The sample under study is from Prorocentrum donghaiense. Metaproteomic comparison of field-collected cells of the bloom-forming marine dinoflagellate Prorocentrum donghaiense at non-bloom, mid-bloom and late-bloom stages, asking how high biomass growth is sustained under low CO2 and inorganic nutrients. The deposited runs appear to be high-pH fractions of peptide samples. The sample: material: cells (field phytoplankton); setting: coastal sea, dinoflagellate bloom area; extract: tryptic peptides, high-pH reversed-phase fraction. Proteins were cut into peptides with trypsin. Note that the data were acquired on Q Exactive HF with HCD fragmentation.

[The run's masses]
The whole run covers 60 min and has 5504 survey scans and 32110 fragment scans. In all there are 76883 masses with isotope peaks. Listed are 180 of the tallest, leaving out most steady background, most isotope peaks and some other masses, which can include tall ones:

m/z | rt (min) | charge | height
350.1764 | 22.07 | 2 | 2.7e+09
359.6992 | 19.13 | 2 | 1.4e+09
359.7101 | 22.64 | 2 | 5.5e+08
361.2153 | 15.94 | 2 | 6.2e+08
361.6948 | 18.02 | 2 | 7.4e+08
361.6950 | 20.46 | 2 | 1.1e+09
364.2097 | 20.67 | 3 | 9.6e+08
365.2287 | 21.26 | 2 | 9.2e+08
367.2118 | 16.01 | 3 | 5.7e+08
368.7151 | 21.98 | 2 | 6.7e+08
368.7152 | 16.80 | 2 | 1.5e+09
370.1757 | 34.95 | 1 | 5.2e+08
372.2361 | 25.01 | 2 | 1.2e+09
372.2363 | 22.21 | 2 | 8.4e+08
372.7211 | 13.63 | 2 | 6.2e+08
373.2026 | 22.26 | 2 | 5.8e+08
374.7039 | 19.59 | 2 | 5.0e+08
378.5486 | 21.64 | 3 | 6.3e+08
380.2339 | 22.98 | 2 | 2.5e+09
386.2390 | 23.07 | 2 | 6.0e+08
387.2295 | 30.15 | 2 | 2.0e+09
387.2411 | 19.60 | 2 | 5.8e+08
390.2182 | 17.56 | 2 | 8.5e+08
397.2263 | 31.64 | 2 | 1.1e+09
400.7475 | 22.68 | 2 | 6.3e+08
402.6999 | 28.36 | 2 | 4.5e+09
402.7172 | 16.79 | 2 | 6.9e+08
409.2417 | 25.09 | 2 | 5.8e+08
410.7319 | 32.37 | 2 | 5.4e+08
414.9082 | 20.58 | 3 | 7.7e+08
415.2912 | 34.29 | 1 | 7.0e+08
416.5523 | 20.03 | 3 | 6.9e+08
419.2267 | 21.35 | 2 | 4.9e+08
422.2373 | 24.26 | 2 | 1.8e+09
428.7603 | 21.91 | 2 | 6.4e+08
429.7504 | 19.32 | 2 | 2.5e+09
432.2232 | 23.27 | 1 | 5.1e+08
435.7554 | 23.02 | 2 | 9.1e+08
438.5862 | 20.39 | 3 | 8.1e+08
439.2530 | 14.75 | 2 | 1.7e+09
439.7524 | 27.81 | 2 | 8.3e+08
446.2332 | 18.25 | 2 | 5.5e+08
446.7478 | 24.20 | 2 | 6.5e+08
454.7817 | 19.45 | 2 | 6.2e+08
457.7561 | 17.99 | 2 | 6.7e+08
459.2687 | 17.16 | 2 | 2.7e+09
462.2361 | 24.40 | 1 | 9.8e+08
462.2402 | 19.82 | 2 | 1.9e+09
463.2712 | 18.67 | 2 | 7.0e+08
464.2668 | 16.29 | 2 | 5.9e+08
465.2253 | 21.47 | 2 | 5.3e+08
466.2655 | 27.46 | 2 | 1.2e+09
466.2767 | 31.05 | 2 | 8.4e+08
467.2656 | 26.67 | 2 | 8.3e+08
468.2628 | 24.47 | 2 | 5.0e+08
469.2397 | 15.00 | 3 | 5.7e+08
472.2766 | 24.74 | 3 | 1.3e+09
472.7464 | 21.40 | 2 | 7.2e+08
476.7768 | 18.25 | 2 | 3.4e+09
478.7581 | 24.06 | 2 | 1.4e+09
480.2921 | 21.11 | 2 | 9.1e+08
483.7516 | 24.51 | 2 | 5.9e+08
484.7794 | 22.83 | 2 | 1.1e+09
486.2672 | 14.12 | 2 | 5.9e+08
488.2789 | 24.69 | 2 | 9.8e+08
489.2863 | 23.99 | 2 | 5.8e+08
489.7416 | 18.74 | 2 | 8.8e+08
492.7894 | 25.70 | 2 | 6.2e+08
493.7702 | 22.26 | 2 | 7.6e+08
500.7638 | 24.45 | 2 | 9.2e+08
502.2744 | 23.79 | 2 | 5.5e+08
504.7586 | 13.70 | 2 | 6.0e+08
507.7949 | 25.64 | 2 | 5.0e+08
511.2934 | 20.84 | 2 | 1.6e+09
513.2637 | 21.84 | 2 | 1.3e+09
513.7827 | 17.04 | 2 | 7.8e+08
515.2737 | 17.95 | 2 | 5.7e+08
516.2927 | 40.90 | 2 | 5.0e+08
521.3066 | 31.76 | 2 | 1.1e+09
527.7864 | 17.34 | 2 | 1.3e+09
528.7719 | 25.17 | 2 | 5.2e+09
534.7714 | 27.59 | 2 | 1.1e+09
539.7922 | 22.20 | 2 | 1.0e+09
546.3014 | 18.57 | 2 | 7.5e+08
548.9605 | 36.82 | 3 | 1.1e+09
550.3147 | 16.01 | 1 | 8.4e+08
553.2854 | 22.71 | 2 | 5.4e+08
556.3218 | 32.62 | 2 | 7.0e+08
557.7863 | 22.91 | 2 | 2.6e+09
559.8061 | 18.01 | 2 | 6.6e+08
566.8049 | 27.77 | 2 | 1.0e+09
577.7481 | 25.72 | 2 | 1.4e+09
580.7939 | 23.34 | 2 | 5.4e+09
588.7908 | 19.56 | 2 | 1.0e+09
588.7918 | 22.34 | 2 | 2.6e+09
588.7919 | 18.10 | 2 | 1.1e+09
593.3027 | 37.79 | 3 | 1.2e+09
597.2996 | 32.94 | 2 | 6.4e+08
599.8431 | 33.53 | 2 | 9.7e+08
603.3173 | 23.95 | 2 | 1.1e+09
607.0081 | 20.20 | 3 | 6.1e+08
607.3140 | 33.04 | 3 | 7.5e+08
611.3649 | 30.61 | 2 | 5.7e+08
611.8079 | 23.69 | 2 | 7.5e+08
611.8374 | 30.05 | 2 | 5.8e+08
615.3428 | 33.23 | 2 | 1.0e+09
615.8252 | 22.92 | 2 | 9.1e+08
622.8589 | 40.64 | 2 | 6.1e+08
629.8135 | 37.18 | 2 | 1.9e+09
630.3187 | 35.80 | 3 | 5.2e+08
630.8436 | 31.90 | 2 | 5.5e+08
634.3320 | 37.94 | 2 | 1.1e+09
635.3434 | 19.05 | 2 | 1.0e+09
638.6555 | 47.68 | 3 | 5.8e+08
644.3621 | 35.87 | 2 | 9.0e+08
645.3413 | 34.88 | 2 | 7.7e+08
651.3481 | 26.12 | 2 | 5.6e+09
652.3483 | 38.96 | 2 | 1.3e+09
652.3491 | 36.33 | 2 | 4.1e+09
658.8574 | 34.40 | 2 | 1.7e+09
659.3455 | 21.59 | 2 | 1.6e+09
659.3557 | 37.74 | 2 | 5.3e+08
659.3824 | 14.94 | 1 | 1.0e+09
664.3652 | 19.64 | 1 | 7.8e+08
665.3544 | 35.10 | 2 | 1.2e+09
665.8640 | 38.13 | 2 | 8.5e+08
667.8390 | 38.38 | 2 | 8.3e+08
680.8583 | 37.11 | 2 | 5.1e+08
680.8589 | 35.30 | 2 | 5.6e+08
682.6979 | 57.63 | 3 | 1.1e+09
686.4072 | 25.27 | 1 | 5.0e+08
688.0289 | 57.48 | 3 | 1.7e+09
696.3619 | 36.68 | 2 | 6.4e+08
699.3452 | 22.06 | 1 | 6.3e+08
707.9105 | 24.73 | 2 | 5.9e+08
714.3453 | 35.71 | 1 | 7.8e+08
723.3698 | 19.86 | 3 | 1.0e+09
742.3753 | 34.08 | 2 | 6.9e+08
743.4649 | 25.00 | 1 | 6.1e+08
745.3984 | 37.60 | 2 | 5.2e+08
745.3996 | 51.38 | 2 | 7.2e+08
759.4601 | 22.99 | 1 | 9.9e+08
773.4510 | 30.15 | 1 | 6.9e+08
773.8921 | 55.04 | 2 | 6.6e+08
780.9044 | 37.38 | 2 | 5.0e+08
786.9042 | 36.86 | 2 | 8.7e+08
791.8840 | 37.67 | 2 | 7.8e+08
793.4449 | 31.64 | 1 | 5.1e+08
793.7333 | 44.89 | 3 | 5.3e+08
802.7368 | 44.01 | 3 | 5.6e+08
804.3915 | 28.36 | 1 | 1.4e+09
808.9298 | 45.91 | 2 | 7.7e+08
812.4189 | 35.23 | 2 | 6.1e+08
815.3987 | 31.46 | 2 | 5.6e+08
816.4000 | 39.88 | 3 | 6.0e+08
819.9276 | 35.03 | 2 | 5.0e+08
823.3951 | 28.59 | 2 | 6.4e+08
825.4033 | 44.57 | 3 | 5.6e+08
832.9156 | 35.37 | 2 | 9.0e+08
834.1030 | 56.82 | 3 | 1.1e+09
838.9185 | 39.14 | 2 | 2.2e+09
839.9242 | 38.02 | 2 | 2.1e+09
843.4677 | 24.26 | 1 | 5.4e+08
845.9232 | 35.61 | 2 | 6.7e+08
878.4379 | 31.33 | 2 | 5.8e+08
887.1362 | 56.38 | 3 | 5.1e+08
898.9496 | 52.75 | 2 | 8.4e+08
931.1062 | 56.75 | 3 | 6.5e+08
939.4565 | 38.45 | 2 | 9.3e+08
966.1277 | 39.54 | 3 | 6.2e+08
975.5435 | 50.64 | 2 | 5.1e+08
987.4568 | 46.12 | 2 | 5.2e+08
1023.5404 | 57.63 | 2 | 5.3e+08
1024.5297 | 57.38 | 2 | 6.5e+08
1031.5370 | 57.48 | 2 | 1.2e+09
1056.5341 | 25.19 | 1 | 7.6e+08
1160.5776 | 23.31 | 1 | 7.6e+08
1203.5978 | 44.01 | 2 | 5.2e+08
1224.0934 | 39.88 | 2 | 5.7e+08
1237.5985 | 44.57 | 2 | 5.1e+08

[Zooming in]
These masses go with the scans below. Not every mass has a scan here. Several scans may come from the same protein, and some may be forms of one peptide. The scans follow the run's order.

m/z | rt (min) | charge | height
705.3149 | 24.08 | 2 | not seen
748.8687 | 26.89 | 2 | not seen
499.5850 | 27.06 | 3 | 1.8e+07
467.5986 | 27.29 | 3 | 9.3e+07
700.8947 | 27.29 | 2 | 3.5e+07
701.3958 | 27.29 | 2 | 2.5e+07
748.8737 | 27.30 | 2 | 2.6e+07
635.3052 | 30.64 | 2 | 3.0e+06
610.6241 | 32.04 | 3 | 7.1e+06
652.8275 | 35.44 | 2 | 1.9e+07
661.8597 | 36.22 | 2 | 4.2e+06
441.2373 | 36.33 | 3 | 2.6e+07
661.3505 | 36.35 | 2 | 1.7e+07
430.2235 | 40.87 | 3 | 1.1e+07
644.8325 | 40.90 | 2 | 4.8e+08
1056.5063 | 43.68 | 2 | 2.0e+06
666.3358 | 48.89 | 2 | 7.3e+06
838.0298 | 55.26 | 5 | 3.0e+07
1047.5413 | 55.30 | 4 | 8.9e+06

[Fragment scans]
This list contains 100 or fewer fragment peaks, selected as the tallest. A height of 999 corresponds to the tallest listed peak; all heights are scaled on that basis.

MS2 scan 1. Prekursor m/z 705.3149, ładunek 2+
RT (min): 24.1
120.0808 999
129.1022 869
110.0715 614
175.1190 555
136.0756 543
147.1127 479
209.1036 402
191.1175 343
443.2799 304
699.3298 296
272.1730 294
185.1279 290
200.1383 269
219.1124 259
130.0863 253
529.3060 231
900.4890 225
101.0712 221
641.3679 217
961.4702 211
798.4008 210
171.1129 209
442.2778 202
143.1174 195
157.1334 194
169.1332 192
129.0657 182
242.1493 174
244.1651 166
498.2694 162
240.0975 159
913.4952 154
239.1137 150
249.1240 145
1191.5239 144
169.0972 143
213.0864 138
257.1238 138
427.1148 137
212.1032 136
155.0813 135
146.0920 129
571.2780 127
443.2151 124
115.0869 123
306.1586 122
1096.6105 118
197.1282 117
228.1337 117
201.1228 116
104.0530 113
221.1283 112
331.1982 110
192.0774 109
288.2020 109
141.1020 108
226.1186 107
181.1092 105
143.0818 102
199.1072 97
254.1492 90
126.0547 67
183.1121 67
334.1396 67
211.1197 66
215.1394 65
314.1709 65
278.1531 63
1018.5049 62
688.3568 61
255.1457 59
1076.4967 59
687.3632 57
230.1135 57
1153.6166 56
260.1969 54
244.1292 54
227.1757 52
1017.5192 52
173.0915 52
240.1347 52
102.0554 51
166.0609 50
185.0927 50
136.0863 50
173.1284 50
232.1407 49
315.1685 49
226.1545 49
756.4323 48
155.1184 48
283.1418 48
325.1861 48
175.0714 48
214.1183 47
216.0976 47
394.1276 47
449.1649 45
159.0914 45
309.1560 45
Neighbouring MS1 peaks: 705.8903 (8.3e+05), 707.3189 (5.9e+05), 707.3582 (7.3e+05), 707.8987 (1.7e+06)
Identified fragments:
175.1190,y1
306.1586,y2
443.2151,y3
571.2780,y4
699.3298,y5
798.4008,y6
961.4702,y7
1076.4967,y8
1191.5239,y9
219.1124,b2
334.1396,b3
449.1649,b4
191.1175,a2
101.0712,imm Q
104.0530,imm M
110.0715,imm H
120.0808,imm F
136.0756,imm Y
First choice: FADDYVQQHMR, 99%

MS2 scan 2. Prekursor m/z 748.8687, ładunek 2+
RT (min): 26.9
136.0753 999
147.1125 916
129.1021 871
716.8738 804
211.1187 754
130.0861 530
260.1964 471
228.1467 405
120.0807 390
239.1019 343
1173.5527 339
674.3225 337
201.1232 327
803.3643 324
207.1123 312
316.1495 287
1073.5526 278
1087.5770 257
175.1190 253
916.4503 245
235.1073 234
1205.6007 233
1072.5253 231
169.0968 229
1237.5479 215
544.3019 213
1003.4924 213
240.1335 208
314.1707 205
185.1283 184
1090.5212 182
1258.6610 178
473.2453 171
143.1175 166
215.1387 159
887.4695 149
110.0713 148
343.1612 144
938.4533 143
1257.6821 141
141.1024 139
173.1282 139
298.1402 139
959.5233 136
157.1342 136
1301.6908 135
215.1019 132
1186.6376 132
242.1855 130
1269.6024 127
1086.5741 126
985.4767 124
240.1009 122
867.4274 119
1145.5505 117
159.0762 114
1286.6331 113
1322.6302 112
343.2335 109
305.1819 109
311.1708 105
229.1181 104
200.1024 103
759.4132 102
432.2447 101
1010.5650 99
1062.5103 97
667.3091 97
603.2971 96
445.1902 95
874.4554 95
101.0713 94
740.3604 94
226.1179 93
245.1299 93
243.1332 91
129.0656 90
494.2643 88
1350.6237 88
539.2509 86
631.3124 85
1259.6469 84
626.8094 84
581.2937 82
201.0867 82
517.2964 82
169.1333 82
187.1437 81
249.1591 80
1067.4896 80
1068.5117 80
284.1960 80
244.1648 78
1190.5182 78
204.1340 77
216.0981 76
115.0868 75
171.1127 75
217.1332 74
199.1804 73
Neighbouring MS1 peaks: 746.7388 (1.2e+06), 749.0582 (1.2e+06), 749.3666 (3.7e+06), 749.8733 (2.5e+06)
Identified fragments:
147.1125,y1
260.1964,y2
494.2643,y4
581.2937,y5
938.4533,y8
1269.6024,y11
228.1467,b2
674.3225,b6
803.3643,b7
916.4503,b8
1003.4924,b9
1090.5212,b10
1237.5479,b11
1350.6237,b12
129.1021,y1-H2O
130.0861,y1-NH3
242.1855,y2-H2O
343.2335,y3-CH4SO
517.2964,y5-CH4SO
874.4554,y8-CH4SO
1205.6007,y11-CH4SO
211.1187,b2-NH3
985.4767,b9-H2O
1173.5527,b11-CH4SO
1286.6331,b12-CH4SO
667.3091,b12-NH3 2+
1322.6302,a12
716.8738,prec-CH4SO 2+
740.3604,prec-NH3 2+
445.1902,SDEL internal
120.0807,imm F
First choice: ARPFSDELSSM[+15.9949]IK, 90%

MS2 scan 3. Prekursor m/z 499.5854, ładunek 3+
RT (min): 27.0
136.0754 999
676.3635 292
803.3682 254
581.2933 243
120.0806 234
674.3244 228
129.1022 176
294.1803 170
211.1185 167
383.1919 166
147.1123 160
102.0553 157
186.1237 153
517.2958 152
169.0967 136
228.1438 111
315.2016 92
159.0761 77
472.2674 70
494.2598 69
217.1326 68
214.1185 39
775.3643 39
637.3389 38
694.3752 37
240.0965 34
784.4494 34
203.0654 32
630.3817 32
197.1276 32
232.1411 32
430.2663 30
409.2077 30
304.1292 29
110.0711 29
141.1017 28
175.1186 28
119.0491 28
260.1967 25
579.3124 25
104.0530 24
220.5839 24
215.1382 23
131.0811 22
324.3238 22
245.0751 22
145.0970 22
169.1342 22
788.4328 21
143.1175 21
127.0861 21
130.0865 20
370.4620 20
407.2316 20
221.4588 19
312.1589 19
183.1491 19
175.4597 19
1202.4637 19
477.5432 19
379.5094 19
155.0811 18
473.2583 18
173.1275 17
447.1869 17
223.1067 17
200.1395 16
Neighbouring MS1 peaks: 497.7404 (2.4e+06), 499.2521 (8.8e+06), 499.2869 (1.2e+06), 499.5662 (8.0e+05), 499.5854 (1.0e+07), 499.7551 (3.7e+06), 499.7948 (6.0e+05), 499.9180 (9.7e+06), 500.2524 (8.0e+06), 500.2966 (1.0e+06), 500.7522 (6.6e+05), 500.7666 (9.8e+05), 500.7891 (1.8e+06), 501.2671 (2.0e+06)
Same neutral mass as scan 2, in a different charge state and at about the same time. Shared peaks include that scan's b2, b6, b7, y1, y2, y4 and y5.
Identified fragments:
147.1123,y1
260.1967,y2
407.2316,y3
494.2598,y4
581.2933,y5
694.3752,y6
228.1438,b2
472.2674,b4
674.3244,b6
803.3682,b7
129.1022,y1-H2O
130.0865,y1-NH3
430.2663,y4-CH4SO
517.2958,y5-CH4SO
630.3817,y6-CH4SO
676.3635,y6-H2O
211.1185,b2-NH3
447.1869,PFSD internal
102.0553,imm E
104.0530,imm M
120.0806,imm F
First choice: ARPFSDELSSM[+15.9949]IK, 99%

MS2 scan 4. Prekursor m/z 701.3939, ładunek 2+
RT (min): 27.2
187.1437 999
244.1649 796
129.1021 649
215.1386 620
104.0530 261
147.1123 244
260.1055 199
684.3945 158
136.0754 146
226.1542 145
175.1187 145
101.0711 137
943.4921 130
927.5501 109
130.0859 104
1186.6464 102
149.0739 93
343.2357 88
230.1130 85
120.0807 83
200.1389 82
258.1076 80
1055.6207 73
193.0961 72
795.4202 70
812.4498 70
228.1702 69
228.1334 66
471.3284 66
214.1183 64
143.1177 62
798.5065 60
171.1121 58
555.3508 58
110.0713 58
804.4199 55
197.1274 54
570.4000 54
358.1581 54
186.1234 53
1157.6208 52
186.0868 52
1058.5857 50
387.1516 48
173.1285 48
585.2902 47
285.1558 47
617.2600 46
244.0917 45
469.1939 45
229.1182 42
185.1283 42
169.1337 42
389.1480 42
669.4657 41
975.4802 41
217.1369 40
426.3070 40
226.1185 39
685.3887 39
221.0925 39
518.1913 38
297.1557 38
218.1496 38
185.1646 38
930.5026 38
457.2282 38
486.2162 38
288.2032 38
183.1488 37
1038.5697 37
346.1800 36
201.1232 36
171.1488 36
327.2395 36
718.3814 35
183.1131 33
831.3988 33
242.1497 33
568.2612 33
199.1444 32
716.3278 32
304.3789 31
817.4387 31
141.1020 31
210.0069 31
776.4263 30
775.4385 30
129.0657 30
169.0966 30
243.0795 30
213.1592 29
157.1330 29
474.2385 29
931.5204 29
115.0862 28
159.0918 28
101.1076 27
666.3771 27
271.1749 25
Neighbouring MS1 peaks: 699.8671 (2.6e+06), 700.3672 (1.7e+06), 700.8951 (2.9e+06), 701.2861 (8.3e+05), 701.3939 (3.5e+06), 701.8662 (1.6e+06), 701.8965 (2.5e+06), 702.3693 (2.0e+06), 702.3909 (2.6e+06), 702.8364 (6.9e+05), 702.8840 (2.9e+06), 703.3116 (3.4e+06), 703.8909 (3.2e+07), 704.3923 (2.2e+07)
Identified fragments:
147.1123,y1
244.1649,y2
343.2357,y3
471.3284,y4
570.4000,y5
669.4657,y6
798.5065,y7
927.5501,y8
1055.6207,y9
1186.6464,y10
215.1386,b2
346.1800,b3
474.2385,b4
831.3988,b7
1157.6208,b10
129.1021,y1-H2O
130.0859,y1-NH3
226.1542,y2-H2O
1038.5697,y9-NH3
197.1274,b2-H2O
187.1437,a2
171.1488,VV-CO internal
199.1444,VV internal
201.1232,EV-CO internal
228.1702,VK internal
229.1182,EV internal
230.1130,QE-CO internal
258.1076,QE internal
260.1055,MQ internal
327.2395,VVK internal
358.1581,EEV internal
387.1516,QEE internal
389.1480,MQE internal
426.3070,VVKV internal
457.2282,EEVV internal
486.2162,QEEV internal
518.1913,MQEE internal
101.0711,imm Q
101.1076,imm K
104.0530,imm M
First choice: TLMQEEVVKVPK with an M+1 precursor, 99%

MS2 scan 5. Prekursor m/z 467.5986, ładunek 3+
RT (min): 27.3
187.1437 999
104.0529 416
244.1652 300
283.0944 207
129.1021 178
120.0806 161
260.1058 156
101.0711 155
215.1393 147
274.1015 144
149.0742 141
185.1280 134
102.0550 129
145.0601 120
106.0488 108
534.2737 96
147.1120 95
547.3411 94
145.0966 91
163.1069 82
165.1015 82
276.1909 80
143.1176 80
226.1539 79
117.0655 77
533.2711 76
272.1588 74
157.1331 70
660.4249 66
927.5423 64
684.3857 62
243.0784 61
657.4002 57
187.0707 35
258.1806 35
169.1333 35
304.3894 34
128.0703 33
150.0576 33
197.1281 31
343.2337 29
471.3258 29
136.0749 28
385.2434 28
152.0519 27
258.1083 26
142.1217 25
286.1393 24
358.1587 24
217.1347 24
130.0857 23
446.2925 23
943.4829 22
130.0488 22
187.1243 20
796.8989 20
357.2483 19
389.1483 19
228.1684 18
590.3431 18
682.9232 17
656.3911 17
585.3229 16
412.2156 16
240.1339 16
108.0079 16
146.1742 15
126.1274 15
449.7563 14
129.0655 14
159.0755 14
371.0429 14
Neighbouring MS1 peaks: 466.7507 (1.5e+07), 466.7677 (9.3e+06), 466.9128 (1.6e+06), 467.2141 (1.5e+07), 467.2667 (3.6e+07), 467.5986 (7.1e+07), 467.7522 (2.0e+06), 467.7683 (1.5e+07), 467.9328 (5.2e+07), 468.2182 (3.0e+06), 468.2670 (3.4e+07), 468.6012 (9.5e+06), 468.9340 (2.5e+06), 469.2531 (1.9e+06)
Identified fragments:
147.1120,y1
244.1652,y2
343.2337,y3
471.3258,y4
927.5423,y8
215.1393,b2
129.1021,y1-H2O
130.0857,y1-NH3
226.1539,y2-H2O
585.3229,y10-NH3 2+
197.1281,b2-H2O
187.1437,a2
358.1587,EEV internal
389.1483,MQE internal
101.0711,imm Q
102.0550,imm E
104.0529,imm M
First choice: TLMQEEVVKVPK, 99%

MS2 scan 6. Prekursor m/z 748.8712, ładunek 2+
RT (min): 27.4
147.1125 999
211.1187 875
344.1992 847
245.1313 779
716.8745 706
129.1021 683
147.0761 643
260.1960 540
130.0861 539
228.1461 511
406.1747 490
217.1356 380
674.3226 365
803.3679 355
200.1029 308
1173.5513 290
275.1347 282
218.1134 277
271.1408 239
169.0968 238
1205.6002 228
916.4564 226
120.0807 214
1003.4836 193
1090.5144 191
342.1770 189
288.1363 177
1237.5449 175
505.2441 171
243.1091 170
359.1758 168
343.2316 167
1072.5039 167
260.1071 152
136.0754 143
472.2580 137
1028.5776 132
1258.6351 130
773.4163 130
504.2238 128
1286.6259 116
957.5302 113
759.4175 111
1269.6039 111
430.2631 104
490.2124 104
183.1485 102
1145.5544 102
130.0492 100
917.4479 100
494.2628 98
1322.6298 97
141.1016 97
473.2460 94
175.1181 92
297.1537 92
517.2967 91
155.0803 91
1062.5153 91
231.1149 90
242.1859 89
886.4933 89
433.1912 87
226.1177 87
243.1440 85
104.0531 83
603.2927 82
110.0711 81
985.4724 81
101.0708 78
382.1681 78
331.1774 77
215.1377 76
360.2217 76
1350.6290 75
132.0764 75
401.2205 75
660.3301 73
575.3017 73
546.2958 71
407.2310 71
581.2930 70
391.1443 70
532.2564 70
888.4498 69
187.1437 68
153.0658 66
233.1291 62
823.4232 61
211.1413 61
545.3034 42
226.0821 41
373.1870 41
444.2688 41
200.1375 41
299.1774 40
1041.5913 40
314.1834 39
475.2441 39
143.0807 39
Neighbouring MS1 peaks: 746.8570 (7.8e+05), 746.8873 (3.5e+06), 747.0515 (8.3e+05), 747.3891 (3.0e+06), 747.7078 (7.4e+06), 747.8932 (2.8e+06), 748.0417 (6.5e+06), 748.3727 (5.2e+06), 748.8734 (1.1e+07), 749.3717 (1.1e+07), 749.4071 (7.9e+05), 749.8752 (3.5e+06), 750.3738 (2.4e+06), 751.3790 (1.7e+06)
The same precursor as scan 2. Recurring here: scan 2's b10, b11, b12, y1, y2, y4, y5 and y11.
Identified fragments:
147.1125,y1
260.1960,y2
407.2310,y3
494.2628,y4
581.2930,y5
823.4232,y7
1269.6039,y11
228.1461,b2
472.2580,b4
674.3226,b6
803.3679,b7
916.4564,b8
1003.4836,b9
1090.5144,b10
1237.5449,b11
1350.6290,b12
129.1021,y1-H2O
130.0861,y1-NH3
242.1859,y2-H2O
343.2316,y3-CH4SO
430.2631,y4-CH4SO
517.2967,y5-CH4SO
759.4175,y7-CH4SO
1205.6002,y11-CH4SO
211.1187,b2-NH3
985.4724,b9-H2O
1072.5039,b10-H2O
1173.5513,b11-CH4SO
1286.6259,b12-CH4SO
444.2688,a4
888.4498,a8
1062.5153,a10
1322.6298,a12
716.8745,prec-CH4SO 2+
104.0531,imm M
120.0807,imm F
First choice: ARPFSDELSSM[+15.9949]IK, 99%

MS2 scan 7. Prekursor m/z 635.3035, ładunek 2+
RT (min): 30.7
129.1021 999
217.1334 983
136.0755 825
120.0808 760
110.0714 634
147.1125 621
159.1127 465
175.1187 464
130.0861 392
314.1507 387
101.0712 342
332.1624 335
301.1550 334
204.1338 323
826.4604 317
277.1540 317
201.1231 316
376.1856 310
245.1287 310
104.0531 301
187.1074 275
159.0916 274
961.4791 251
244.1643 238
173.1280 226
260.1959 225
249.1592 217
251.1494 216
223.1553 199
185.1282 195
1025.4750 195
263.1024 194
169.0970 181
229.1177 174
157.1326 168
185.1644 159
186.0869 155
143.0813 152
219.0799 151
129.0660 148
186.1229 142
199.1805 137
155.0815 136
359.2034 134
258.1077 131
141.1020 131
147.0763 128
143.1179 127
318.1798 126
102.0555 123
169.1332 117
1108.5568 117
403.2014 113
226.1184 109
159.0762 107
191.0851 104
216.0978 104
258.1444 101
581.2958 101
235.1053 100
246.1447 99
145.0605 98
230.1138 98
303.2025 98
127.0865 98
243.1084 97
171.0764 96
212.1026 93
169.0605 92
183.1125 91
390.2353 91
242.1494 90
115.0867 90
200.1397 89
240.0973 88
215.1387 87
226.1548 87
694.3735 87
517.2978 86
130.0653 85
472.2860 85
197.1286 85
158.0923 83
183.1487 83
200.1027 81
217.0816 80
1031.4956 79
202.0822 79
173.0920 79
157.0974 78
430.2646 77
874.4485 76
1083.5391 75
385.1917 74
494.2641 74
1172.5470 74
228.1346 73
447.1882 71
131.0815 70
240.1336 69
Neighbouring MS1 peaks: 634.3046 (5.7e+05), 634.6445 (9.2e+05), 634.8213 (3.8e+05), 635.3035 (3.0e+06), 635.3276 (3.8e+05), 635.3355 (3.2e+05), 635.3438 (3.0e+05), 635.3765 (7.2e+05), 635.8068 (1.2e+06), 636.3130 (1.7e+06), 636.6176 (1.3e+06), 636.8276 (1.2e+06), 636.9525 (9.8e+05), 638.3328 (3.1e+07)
Against scan 2, the neutral mass is about 227.13 Da lighter. Shared peaks include scan 2's y1, y2, y4 and y5. Shifted by that mass: scan 2's b6 to 447.1882 (b4 here).
Identified fragments:
147.1125,y1
260.1959,y2
494.2641,y4
581.2958,y5
694.3735,y6
1025.4750,y9
1172.5470,y10
245.1287,b2
332.1624,b3
447.1882,b4
129.1021,y1-H2O
130.0861,y1-NH3
430.2646,y4-CH4SO
517.2978,y5-CH4SO
874.4485,y8-CH4SO
961.4791,y9-CH4SO
1108.5568,y10-CH4SO
314.1507,b3-H2O
217.1334,a2
102.0555,imm E
104.0531,imm M
120.0808,imm F
First choice: PFSDELSSM[+15.9949]IK, 99%

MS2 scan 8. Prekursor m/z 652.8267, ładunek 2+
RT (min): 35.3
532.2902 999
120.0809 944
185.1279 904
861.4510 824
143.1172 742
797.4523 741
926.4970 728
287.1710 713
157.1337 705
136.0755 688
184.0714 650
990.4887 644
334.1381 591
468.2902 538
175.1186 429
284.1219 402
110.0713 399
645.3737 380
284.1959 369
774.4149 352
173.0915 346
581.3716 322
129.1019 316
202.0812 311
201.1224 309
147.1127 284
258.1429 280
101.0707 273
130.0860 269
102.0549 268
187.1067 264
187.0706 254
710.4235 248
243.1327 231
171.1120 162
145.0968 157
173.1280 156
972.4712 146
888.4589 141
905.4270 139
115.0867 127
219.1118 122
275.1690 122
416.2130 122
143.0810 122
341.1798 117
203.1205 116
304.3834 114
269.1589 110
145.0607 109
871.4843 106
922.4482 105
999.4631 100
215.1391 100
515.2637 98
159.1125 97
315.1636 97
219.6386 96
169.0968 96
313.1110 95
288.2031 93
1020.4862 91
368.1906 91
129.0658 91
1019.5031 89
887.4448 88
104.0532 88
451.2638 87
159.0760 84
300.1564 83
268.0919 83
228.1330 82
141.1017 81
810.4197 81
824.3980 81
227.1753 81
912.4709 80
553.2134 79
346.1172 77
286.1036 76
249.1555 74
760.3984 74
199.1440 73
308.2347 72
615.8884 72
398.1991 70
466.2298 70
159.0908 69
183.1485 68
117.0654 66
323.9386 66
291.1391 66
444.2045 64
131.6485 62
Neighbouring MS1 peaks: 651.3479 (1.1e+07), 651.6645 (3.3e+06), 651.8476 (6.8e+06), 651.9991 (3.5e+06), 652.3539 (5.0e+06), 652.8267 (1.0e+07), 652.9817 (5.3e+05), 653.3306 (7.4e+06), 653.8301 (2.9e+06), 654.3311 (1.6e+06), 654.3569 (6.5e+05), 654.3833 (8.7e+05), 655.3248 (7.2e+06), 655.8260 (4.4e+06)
Identified fragments:
175.1186,y1
288.2031,y2
532.2902,y4
645.3737,y5
774.4149,y6
861.4510,y7
990.4887,y8
145.0607,b2
202.0812,b3
315.1636,b4
444.2045,b5
468.2902,y4-CH4SO
515.2637,y4-NH3
581.3716,y5-CH4SO
797.4523,y7-CH4SO
926.4970,y8-CH4SO
972.4712,y8-H2O
184.0714,b3-H2O
117.0654,a2
287.1710,a4
416.2130,a5
258.1429,SGL internal
300.1564,GLE internal
102.0549,imm E
104.0532,imm M
First choice: GSGLESELPM[+15.9949]LR, 99%

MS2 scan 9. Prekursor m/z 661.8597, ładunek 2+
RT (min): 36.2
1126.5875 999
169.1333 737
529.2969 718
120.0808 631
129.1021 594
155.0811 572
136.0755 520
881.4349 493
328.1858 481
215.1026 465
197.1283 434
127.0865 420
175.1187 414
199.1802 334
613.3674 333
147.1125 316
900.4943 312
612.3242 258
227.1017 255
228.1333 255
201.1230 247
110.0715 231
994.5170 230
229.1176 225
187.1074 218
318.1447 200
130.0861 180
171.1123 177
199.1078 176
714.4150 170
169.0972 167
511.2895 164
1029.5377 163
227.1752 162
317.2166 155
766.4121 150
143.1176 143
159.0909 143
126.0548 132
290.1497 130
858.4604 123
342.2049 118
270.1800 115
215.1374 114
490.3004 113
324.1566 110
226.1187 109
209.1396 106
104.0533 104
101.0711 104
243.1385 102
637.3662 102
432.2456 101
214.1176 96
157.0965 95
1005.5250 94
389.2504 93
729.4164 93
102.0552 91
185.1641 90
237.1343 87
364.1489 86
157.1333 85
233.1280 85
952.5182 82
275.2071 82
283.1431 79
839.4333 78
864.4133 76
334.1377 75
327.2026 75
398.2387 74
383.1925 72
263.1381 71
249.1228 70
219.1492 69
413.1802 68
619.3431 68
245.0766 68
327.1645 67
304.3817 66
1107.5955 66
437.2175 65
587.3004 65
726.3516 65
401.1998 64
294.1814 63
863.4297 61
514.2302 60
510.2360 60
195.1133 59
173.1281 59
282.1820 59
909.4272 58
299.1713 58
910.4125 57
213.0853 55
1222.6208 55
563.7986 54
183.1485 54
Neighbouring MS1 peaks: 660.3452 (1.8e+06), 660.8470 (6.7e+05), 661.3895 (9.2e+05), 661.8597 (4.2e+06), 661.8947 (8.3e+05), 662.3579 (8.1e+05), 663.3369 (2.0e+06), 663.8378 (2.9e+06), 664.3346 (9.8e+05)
Identified fragments:
147.1125,y1
275.2071,y2
389.2504,y3
490.3004,y4
637.3662,y5
766.4121,y6
881.4349,y7
994.5170,y8
1107.5955,y9
1222.6208,y10
215.1026,b2
328.1858,b3
129.1021,y1-H2O
130.0861,y1-NH3
863.4297,y7-H2O
864.4133,y7-NH3
187.1074,a2
102.0552,imm E
120.0808,imm F
First choice: VDLIDEFTNKK with an M+1 precursor, 90%

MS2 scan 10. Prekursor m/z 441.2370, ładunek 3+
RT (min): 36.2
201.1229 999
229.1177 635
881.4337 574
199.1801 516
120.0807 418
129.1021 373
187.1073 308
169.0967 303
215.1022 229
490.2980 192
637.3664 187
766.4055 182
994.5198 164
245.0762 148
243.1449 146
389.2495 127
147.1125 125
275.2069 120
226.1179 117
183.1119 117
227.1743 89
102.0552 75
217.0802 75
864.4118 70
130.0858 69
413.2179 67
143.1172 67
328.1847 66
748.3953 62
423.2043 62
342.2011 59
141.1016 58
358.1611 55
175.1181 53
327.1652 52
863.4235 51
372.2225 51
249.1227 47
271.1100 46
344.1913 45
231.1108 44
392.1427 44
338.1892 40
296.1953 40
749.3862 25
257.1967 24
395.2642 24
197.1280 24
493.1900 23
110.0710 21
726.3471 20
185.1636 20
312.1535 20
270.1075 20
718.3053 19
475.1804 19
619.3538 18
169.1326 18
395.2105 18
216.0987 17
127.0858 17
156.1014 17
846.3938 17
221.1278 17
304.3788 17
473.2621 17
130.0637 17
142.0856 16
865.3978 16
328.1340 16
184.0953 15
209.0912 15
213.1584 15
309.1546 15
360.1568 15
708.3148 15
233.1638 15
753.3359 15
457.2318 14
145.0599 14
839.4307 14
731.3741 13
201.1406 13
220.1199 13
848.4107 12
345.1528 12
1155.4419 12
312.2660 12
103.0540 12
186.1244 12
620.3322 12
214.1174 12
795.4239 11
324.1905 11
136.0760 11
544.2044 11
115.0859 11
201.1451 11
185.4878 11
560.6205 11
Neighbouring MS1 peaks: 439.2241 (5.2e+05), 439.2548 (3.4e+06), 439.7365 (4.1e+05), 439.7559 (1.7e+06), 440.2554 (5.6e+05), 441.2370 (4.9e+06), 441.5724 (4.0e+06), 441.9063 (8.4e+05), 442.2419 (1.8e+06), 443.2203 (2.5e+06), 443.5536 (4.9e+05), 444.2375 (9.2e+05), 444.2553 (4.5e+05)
Identified fragments:
147.1125,y1
275.2069,y2
389.2495,y3
490.2980,y4
637.3664,y5
766.4055,y6
881.4337,y7
994.5198,y8
215.1022,b2
328.1847,b3
129.1021,y1-H2O
130.0858,y1-NH3
257.1967,y2-H2O
372.2225,y3-NH3
619.3538,y5-H2O
620.3322,y5-NH3
748.3953,y6-H2O
749.3862,y6-NH3
863.4235,y7-H2O
864.4118,y7-NH3
187.1073,a2
342.2011,DLI internal
344.1913,TNK internal
358.1611,IDE internal
392.1427,DEF internal
457.2318,DLID internal
493.1900,DEFT internal
102.0552,imm E
120.0807,imm F
First choice: VDLIDEFTNKK, 99%

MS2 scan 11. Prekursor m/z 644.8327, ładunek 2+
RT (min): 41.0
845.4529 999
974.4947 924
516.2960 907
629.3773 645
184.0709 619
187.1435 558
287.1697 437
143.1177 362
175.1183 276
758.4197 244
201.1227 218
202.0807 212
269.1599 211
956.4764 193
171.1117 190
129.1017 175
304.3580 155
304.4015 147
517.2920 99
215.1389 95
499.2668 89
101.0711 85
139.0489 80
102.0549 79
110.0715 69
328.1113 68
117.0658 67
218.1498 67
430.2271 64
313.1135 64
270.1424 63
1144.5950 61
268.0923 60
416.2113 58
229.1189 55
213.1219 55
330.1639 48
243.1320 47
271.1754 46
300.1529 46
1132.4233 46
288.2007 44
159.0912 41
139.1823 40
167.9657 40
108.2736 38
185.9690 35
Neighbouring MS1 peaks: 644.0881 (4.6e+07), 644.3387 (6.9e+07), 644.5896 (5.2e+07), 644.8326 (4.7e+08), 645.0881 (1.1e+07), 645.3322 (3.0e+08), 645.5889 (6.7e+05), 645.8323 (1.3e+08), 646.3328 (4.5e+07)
Relative to scan 8, the neutral mass is about 15.99 Da lighter. Shared peaks include scan 8's b3, y1 and y2. Shifted by that mass: that scan's y4 to 516.2960, y5 to 629.3773, y6 to 758.4197, y7 to 845.4529, y8 to 974.4947.
Identified fragments:
175.1183,y1
288.2007,y2
516.2960,y4
629.3773,y5
758.4197,y6
845.4529,y7
974.4947,y8
1144.5950,y10
202.0807,b3
271.1754,y2-NH3
499.2668,y4-NH3
956.4764,y8-H2O
184.0709,b3-H2O
117.0658,a2
143.1177,GL-CO internal
171.1117,GL internal
215.1389,LE-CO internal
243.1320,LE internal
300.1529,GLE internal
330.1639,LES internal
102.0549,imm E
First choice: GSGLESELPMLR, 99%

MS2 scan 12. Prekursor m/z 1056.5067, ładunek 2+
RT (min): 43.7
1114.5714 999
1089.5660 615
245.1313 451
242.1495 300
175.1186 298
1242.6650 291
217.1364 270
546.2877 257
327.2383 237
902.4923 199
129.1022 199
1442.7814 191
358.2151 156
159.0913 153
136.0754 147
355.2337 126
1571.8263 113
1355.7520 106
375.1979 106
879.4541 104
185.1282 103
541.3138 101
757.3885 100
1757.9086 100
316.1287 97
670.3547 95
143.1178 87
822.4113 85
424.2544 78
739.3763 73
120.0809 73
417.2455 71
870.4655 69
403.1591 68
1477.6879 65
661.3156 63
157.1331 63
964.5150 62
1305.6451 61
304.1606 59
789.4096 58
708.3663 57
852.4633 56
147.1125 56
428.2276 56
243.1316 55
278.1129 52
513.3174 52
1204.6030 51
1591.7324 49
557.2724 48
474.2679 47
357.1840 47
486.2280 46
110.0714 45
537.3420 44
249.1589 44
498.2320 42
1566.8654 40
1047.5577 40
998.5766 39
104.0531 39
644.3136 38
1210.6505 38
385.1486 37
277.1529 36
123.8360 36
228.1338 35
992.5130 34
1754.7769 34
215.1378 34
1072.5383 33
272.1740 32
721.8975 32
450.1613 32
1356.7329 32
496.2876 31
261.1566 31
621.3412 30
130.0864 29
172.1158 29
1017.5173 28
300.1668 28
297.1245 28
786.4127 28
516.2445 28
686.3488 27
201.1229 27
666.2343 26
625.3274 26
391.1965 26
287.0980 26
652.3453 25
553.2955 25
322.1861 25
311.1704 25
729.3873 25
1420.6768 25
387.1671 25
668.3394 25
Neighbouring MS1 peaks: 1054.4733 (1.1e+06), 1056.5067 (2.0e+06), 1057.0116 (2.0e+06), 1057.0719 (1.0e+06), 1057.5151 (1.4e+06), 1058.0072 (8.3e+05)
Identified fragments:
175.1186,y1
304.1606,y2
375.1979,y3
474.2679,y4
708.3663,y6
822.4113,y7
992.5130,y9
1089.5660,y10
1204.6030,y11
1305.6451,y12
1420.6768,y13
1477.6879,y14
1591.7324,y15
245.1313,b2
358.2151,b3
357.1840,y3-H2O
1072.5383,y10-NH3
644.3136,y12-H2O 2+
217.1364,a2
287.0980,NGD internal
391.1965,IYN internal
450.1613,YNGD internal
104.0531,imm M
120.0809,imm F
136.0754,imm Y
First choice: MLIYNGDTDPGLNSFVAER, 99%

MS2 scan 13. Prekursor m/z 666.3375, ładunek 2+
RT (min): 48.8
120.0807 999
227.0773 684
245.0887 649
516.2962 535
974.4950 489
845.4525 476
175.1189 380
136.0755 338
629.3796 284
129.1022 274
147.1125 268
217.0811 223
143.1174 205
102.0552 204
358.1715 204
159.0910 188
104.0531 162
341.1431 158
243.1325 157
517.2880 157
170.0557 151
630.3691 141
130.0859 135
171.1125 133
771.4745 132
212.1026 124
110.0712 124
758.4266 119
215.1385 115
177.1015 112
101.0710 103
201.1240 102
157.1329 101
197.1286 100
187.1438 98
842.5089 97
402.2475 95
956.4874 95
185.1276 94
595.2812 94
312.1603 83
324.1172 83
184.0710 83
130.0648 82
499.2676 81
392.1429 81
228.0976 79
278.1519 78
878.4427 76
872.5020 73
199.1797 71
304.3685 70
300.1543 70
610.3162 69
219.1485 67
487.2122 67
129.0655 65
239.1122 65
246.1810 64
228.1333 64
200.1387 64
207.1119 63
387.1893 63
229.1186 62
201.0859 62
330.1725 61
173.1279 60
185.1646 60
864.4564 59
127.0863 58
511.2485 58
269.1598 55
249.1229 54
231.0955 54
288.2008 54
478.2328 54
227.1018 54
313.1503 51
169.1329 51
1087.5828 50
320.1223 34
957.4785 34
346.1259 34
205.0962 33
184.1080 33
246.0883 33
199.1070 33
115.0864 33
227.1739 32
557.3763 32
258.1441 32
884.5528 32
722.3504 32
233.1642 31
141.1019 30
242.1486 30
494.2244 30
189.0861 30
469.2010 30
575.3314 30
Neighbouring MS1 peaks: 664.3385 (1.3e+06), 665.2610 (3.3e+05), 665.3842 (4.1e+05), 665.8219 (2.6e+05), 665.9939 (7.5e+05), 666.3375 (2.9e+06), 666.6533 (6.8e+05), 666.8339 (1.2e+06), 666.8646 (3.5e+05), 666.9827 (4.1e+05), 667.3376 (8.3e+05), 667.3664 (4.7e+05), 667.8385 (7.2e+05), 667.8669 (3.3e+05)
Relative to scan 11, the neutral mass is about 43.01 Da heavier. The peaks in common include scan 11's y1, y2, y4, y5, y6, y7 and y8. Shifted by that mass: that scan's b3 to 245.0887.
Identified fragments:
175.1189,y1
288.2008,y2
516.2962,y4
629.3796,y5
758.4266,y6
845.4525,y7
974.4950,y8
1087.5828,y9
245.0887,b3
358.1715,b4
487.2122,b5
499.2676,y4-NH3
956.4874,y8-H2O
957.4785,y8-NH3
170.0557,b2-H2O
227.0773,b3-H2O
469.2010,b5-H2O
258.1441,SGL internal
300.1543,GLE internal
346.1259,ESE internal
387.1893,SGLE internal
102.0552,imm E
104.0531,imm M
First choice: [+43.0058]-GSGLESELPMLR, 85%

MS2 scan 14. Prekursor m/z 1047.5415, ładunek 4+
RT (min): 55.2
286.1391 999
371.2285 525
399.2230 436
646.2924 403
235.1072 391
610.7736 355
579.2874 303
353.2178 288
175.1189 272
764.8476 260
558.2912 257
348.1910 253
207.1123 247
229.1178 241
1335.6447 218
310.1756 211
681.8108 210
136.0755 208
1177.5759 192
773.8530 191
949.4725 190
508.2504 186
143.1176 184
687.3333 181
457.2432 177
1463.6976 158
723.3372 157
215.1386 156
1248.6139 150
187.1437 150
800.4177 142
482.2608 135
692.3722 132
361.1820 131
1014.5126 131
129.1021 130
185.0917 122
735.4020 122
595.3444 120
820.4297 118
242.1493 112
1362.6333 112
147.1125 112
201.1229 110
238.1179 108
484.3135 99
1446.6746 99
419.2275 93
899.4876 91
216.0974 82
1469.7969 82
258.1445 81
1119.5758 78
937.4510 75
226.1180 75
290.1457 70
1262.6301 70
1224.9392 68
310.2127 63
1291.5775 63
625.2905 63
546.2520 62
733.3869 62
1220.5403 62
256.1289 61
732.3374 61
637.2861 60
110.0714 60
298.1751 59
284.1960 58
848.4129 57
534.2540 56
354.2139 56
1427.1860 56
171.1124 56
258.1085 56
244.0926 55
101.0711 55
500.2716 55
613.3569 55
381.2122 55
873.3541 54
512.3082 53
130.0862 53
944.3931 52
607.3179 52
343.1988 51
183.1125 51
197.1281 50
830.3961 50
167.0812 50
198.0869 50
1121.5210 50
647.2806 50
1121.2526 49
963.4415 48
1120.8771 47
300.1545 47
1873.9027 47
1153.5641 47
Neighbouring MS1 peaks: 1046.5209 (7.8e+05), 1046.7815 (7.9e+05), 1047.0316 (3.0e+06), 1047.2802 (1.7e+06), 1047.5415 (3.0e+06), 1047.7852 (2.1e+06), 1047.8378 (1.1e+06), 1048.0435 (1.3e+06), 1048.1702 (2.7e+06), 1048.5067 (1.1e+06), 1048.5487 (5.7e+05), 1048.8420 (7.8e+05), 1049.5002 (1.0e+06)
Identified fragments:
175.1189,y1
290.1457,y2
361.1820,y3
508.2504,y4
579.2874,y5
692.3722,y6
820.4297,y7
949.4725,y8
1119.5758,y10
1248.6139,y11
1873.9027,y17
937.4510,y17 2+
1153.5641,y31 3+
1224.9392,y33 3+
1262.6301,y34 3+
229.1178,b2
286.1391,b3
399.2230,b4
512.3082,b5
613.3569,b6
381.2122,b4-H2O
595.3444,b6-H2O
201.1229,a2
258.1445,a3
371.2285,a4
484.3135,a5
258.1085,DAA internal
284.1960,GIL internal
300.1545,EAV internal
101.0711,imm Q
110.0714,imm H
First choice: LDGILTLVDAAHIIQHLDDEKPEGVENEAVEQIAFADR with an M+3 precursor, 85%

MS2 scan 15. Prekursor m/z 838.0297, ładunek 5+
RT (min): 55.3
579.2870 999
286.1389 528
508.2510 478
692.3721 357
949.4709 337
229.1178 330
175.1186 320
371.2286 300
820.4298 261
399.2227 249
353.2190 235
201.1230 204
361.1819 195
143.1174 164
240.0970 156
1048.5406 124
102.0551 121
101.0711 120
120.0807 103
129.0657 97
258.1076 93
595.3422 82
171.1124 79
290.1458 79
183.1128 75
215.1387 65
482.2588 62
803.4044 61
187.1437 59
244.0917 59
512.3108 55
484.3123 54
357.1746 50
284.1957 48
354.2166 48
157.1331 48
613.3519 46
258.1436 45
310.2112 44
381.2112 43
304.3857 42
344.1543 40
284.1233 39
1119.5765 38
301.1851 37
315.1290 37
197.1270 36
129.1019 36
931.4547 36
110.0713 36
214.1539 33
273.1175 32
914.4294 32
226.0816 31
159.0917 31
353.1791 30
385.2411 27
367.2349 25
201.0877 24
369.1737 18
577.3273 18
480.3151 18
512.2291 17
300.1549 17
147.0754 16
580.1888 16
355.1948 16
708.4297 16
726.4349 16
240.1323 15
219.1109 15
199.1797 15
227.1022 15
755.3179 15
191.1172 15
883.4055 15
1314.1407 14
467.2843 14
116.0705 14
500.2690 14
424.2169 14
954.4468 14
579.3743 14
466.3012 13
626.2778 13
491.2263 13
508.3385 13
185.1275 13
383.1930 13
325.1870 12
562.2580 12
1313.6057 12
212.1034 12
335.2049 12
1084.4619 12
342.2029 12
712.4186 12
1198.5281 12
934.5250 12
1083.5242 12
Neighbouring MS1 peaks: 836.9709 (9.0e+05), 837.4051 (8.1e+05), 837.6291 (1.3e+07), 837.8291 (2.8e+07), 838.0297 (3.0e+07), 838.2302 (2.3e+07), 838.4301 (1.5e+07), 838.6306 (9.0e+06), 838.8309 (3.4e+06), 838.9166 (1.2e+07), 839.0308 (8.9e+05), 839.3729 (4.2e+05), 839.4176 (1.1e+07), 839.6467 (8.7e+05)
Identified fragments:
175.1186,y1
290.1458,y2
361.1819,y3
508.2510,y4
579.2870,y5
692.3721,y6
820.4298,y7
949.4709,y8
1048.5406,y9
1119.5765,y10
229.1178,b2
286.1389,b3
399.2227,b4
512.3108,b5
613.3519,b6
726.4349,b7
273.1175,y2-NH3
344.1543,y3-NH3
491.2263,y4-NH3
562.2580,y5-NH3
803.4044,y7-NH3
931.4547,y8-H2O
381.2112,b4-H2O
595.3422,b6-H2O
708.4297,b7-H2O
201.1230,a2
258.1436,a3
371.2286,a4
484.3123,a5
143.1174,GI-CO internal
157.1331,IA-CO internal
171.1124,GI internal
185.1275,IA internal
187.1437,LT-CO internal
191.1172,AF-CO internal
197.1270,LT-H2O internal
201.0877,EA internal
215.1387,LT internal
219.1109,AF internal
226.0816,EN-H2O internal
227.1022,PE internal
240.0970,EQ-H2O internal
244.0917,EN internal
258.1076,EQ internal
284.1233,PEG internal
284.1957,GIL internal
300.1549,EAV internal
315.1290,NEA internal
355.1948,EKP internal
357.1746,VEQ internal
383.1930,PEGV internal
385.2411,GILT internal
626.2778,PEGVEN internal
101.0711,imm Q
102.0551,imm E
110.0713,imm H
120.0807,imm F
First choice: LDGILTLVDAAHIIQHLDDEKPEGVENEAVEQIAFADR with an M+2 precursor, 80% / LDGILTLVDAAHIIQHLDDEKPEGVEN[+0.9840]EAVEQIAFADR with an M+1 precursor, 5%
The extra dalton could be deamidation or an isotope peak.

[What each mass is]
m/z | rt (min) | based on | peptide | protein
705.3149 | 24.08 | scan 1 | FADDYVQQHMR | CCHC-type domain-containing protein (A0ABN9TGF5)
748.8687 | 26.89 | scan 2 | ARPFSDELSSM[+15.9949]IK | F-ATPase gamma subunit (A0ABN9S2D6)
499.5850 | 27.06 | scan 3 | ARPFSDELSSM[+15.9949]IK | F-ATPase gamma subunit (A0ABN9S2D6)
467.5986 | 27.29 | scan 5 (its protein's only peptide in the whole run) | TLMQEEVVKVPK | Large ribosomal subunit protein uL6 alpha-beta domain-containing protein (A0ABN9XEK2) (rests on one peptide)
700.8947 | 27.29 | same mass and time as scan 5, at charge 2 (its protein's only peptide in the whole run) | TLMQEEVVKVPK | Large ribosomal subunit protein uL6 alpha-beta domain-containing protein (A0ABN9XEK2) (rests on one peptide)
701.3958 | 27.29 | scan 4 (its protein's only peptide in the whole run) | TLMQEEVVKVPK with an M+1 precursor | Large ribosomal subunit protein uL6 alpha-beta domain-containing protein (A0ABN9XEK2) (rests on one peptide)
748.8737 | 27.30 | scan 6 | ARPFSDELSSM[+15.9949]IK | F-ATPase gamma subunit (A0ABN9S2D6)
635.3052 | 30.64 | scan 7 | PFSDELSSM[+15.9949]IK | F-ATPase gamma subunit (A0ABN9S2D6)
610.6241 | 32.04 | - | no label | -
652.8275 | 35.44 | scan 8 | GSGLESELPM[+15.9949]LR | F-ATPase gamma subunit (A0ABN9S2D6)
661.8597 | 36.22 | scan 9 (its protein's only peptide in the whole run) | VDLIDEFTNKK with an M+1 precursor | FDX-ACB domain-containing protein (A0ABN9ULJ9) (rests on one peptide)
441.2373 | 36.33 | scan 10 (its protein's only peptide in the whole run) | VDLIDEFTNKK | FDX-ACB domain-containing protein (A0ABN9ULJ9) (rests on one peptide)
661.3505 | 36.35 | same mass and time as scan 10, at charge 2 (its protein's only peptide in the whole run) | VDLIDEFTNKK | FDX-ACB domain-containing protein (A0ABN9ULJ9) (rests on one peptide)
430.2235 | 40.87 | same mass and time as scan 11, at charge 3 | GSGLESELPMLR | F-ATPase gamma subunit (A0ABN9S2D6)
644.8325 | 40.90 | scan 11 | GSGLESELPMLR | F-ATPase gamma subunit (A0ABN9S2D6)
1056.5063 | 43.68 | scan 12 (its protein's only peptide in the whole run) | MLIYNGDTDPGLNSFVAER | Carboxypeptidase (A0ABN9R0P6) (rests on one peptide)
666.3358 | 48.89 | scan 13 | [+43.0058]-GSGLESELPMLR | F-ATPase gamma subunit (A0ABN9S2D6)
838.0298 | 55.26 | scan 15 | LDGILTLVDAAHIIQHLDDEKPEGVENEAVEQIAFADR with an M+2 precursor (uncertain) | CCHC-type domain-containing protein (A0ABN9TGF5)
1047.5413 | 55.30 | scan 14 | LDGILTLVDAAHIIQHLDDEKPEGVENEAVEQIAFADR with an M+3 precursor | CCHC-type domain-containing protein (A0ABN9TGF5)

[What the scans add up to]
- Scans 1, 14 and 15: 2 peptides of CCHC-type domain-containing protein (PCOR1329_LOCUS38709, A0ABN9TGF5, Prorocentrum cordatum). These scans cover residues 1410-1458 of its 1798 residues.
- Scans 2, 3, 6, 7, 8, 11 and 13: 3 peptides of F-ATPase gamma subunit (PCOR1329_LOCUS25921, A0ABN9S2D6, Prorocentrum cordatum). These scans cover residues 179-191 and 199-210 of its 514 residues.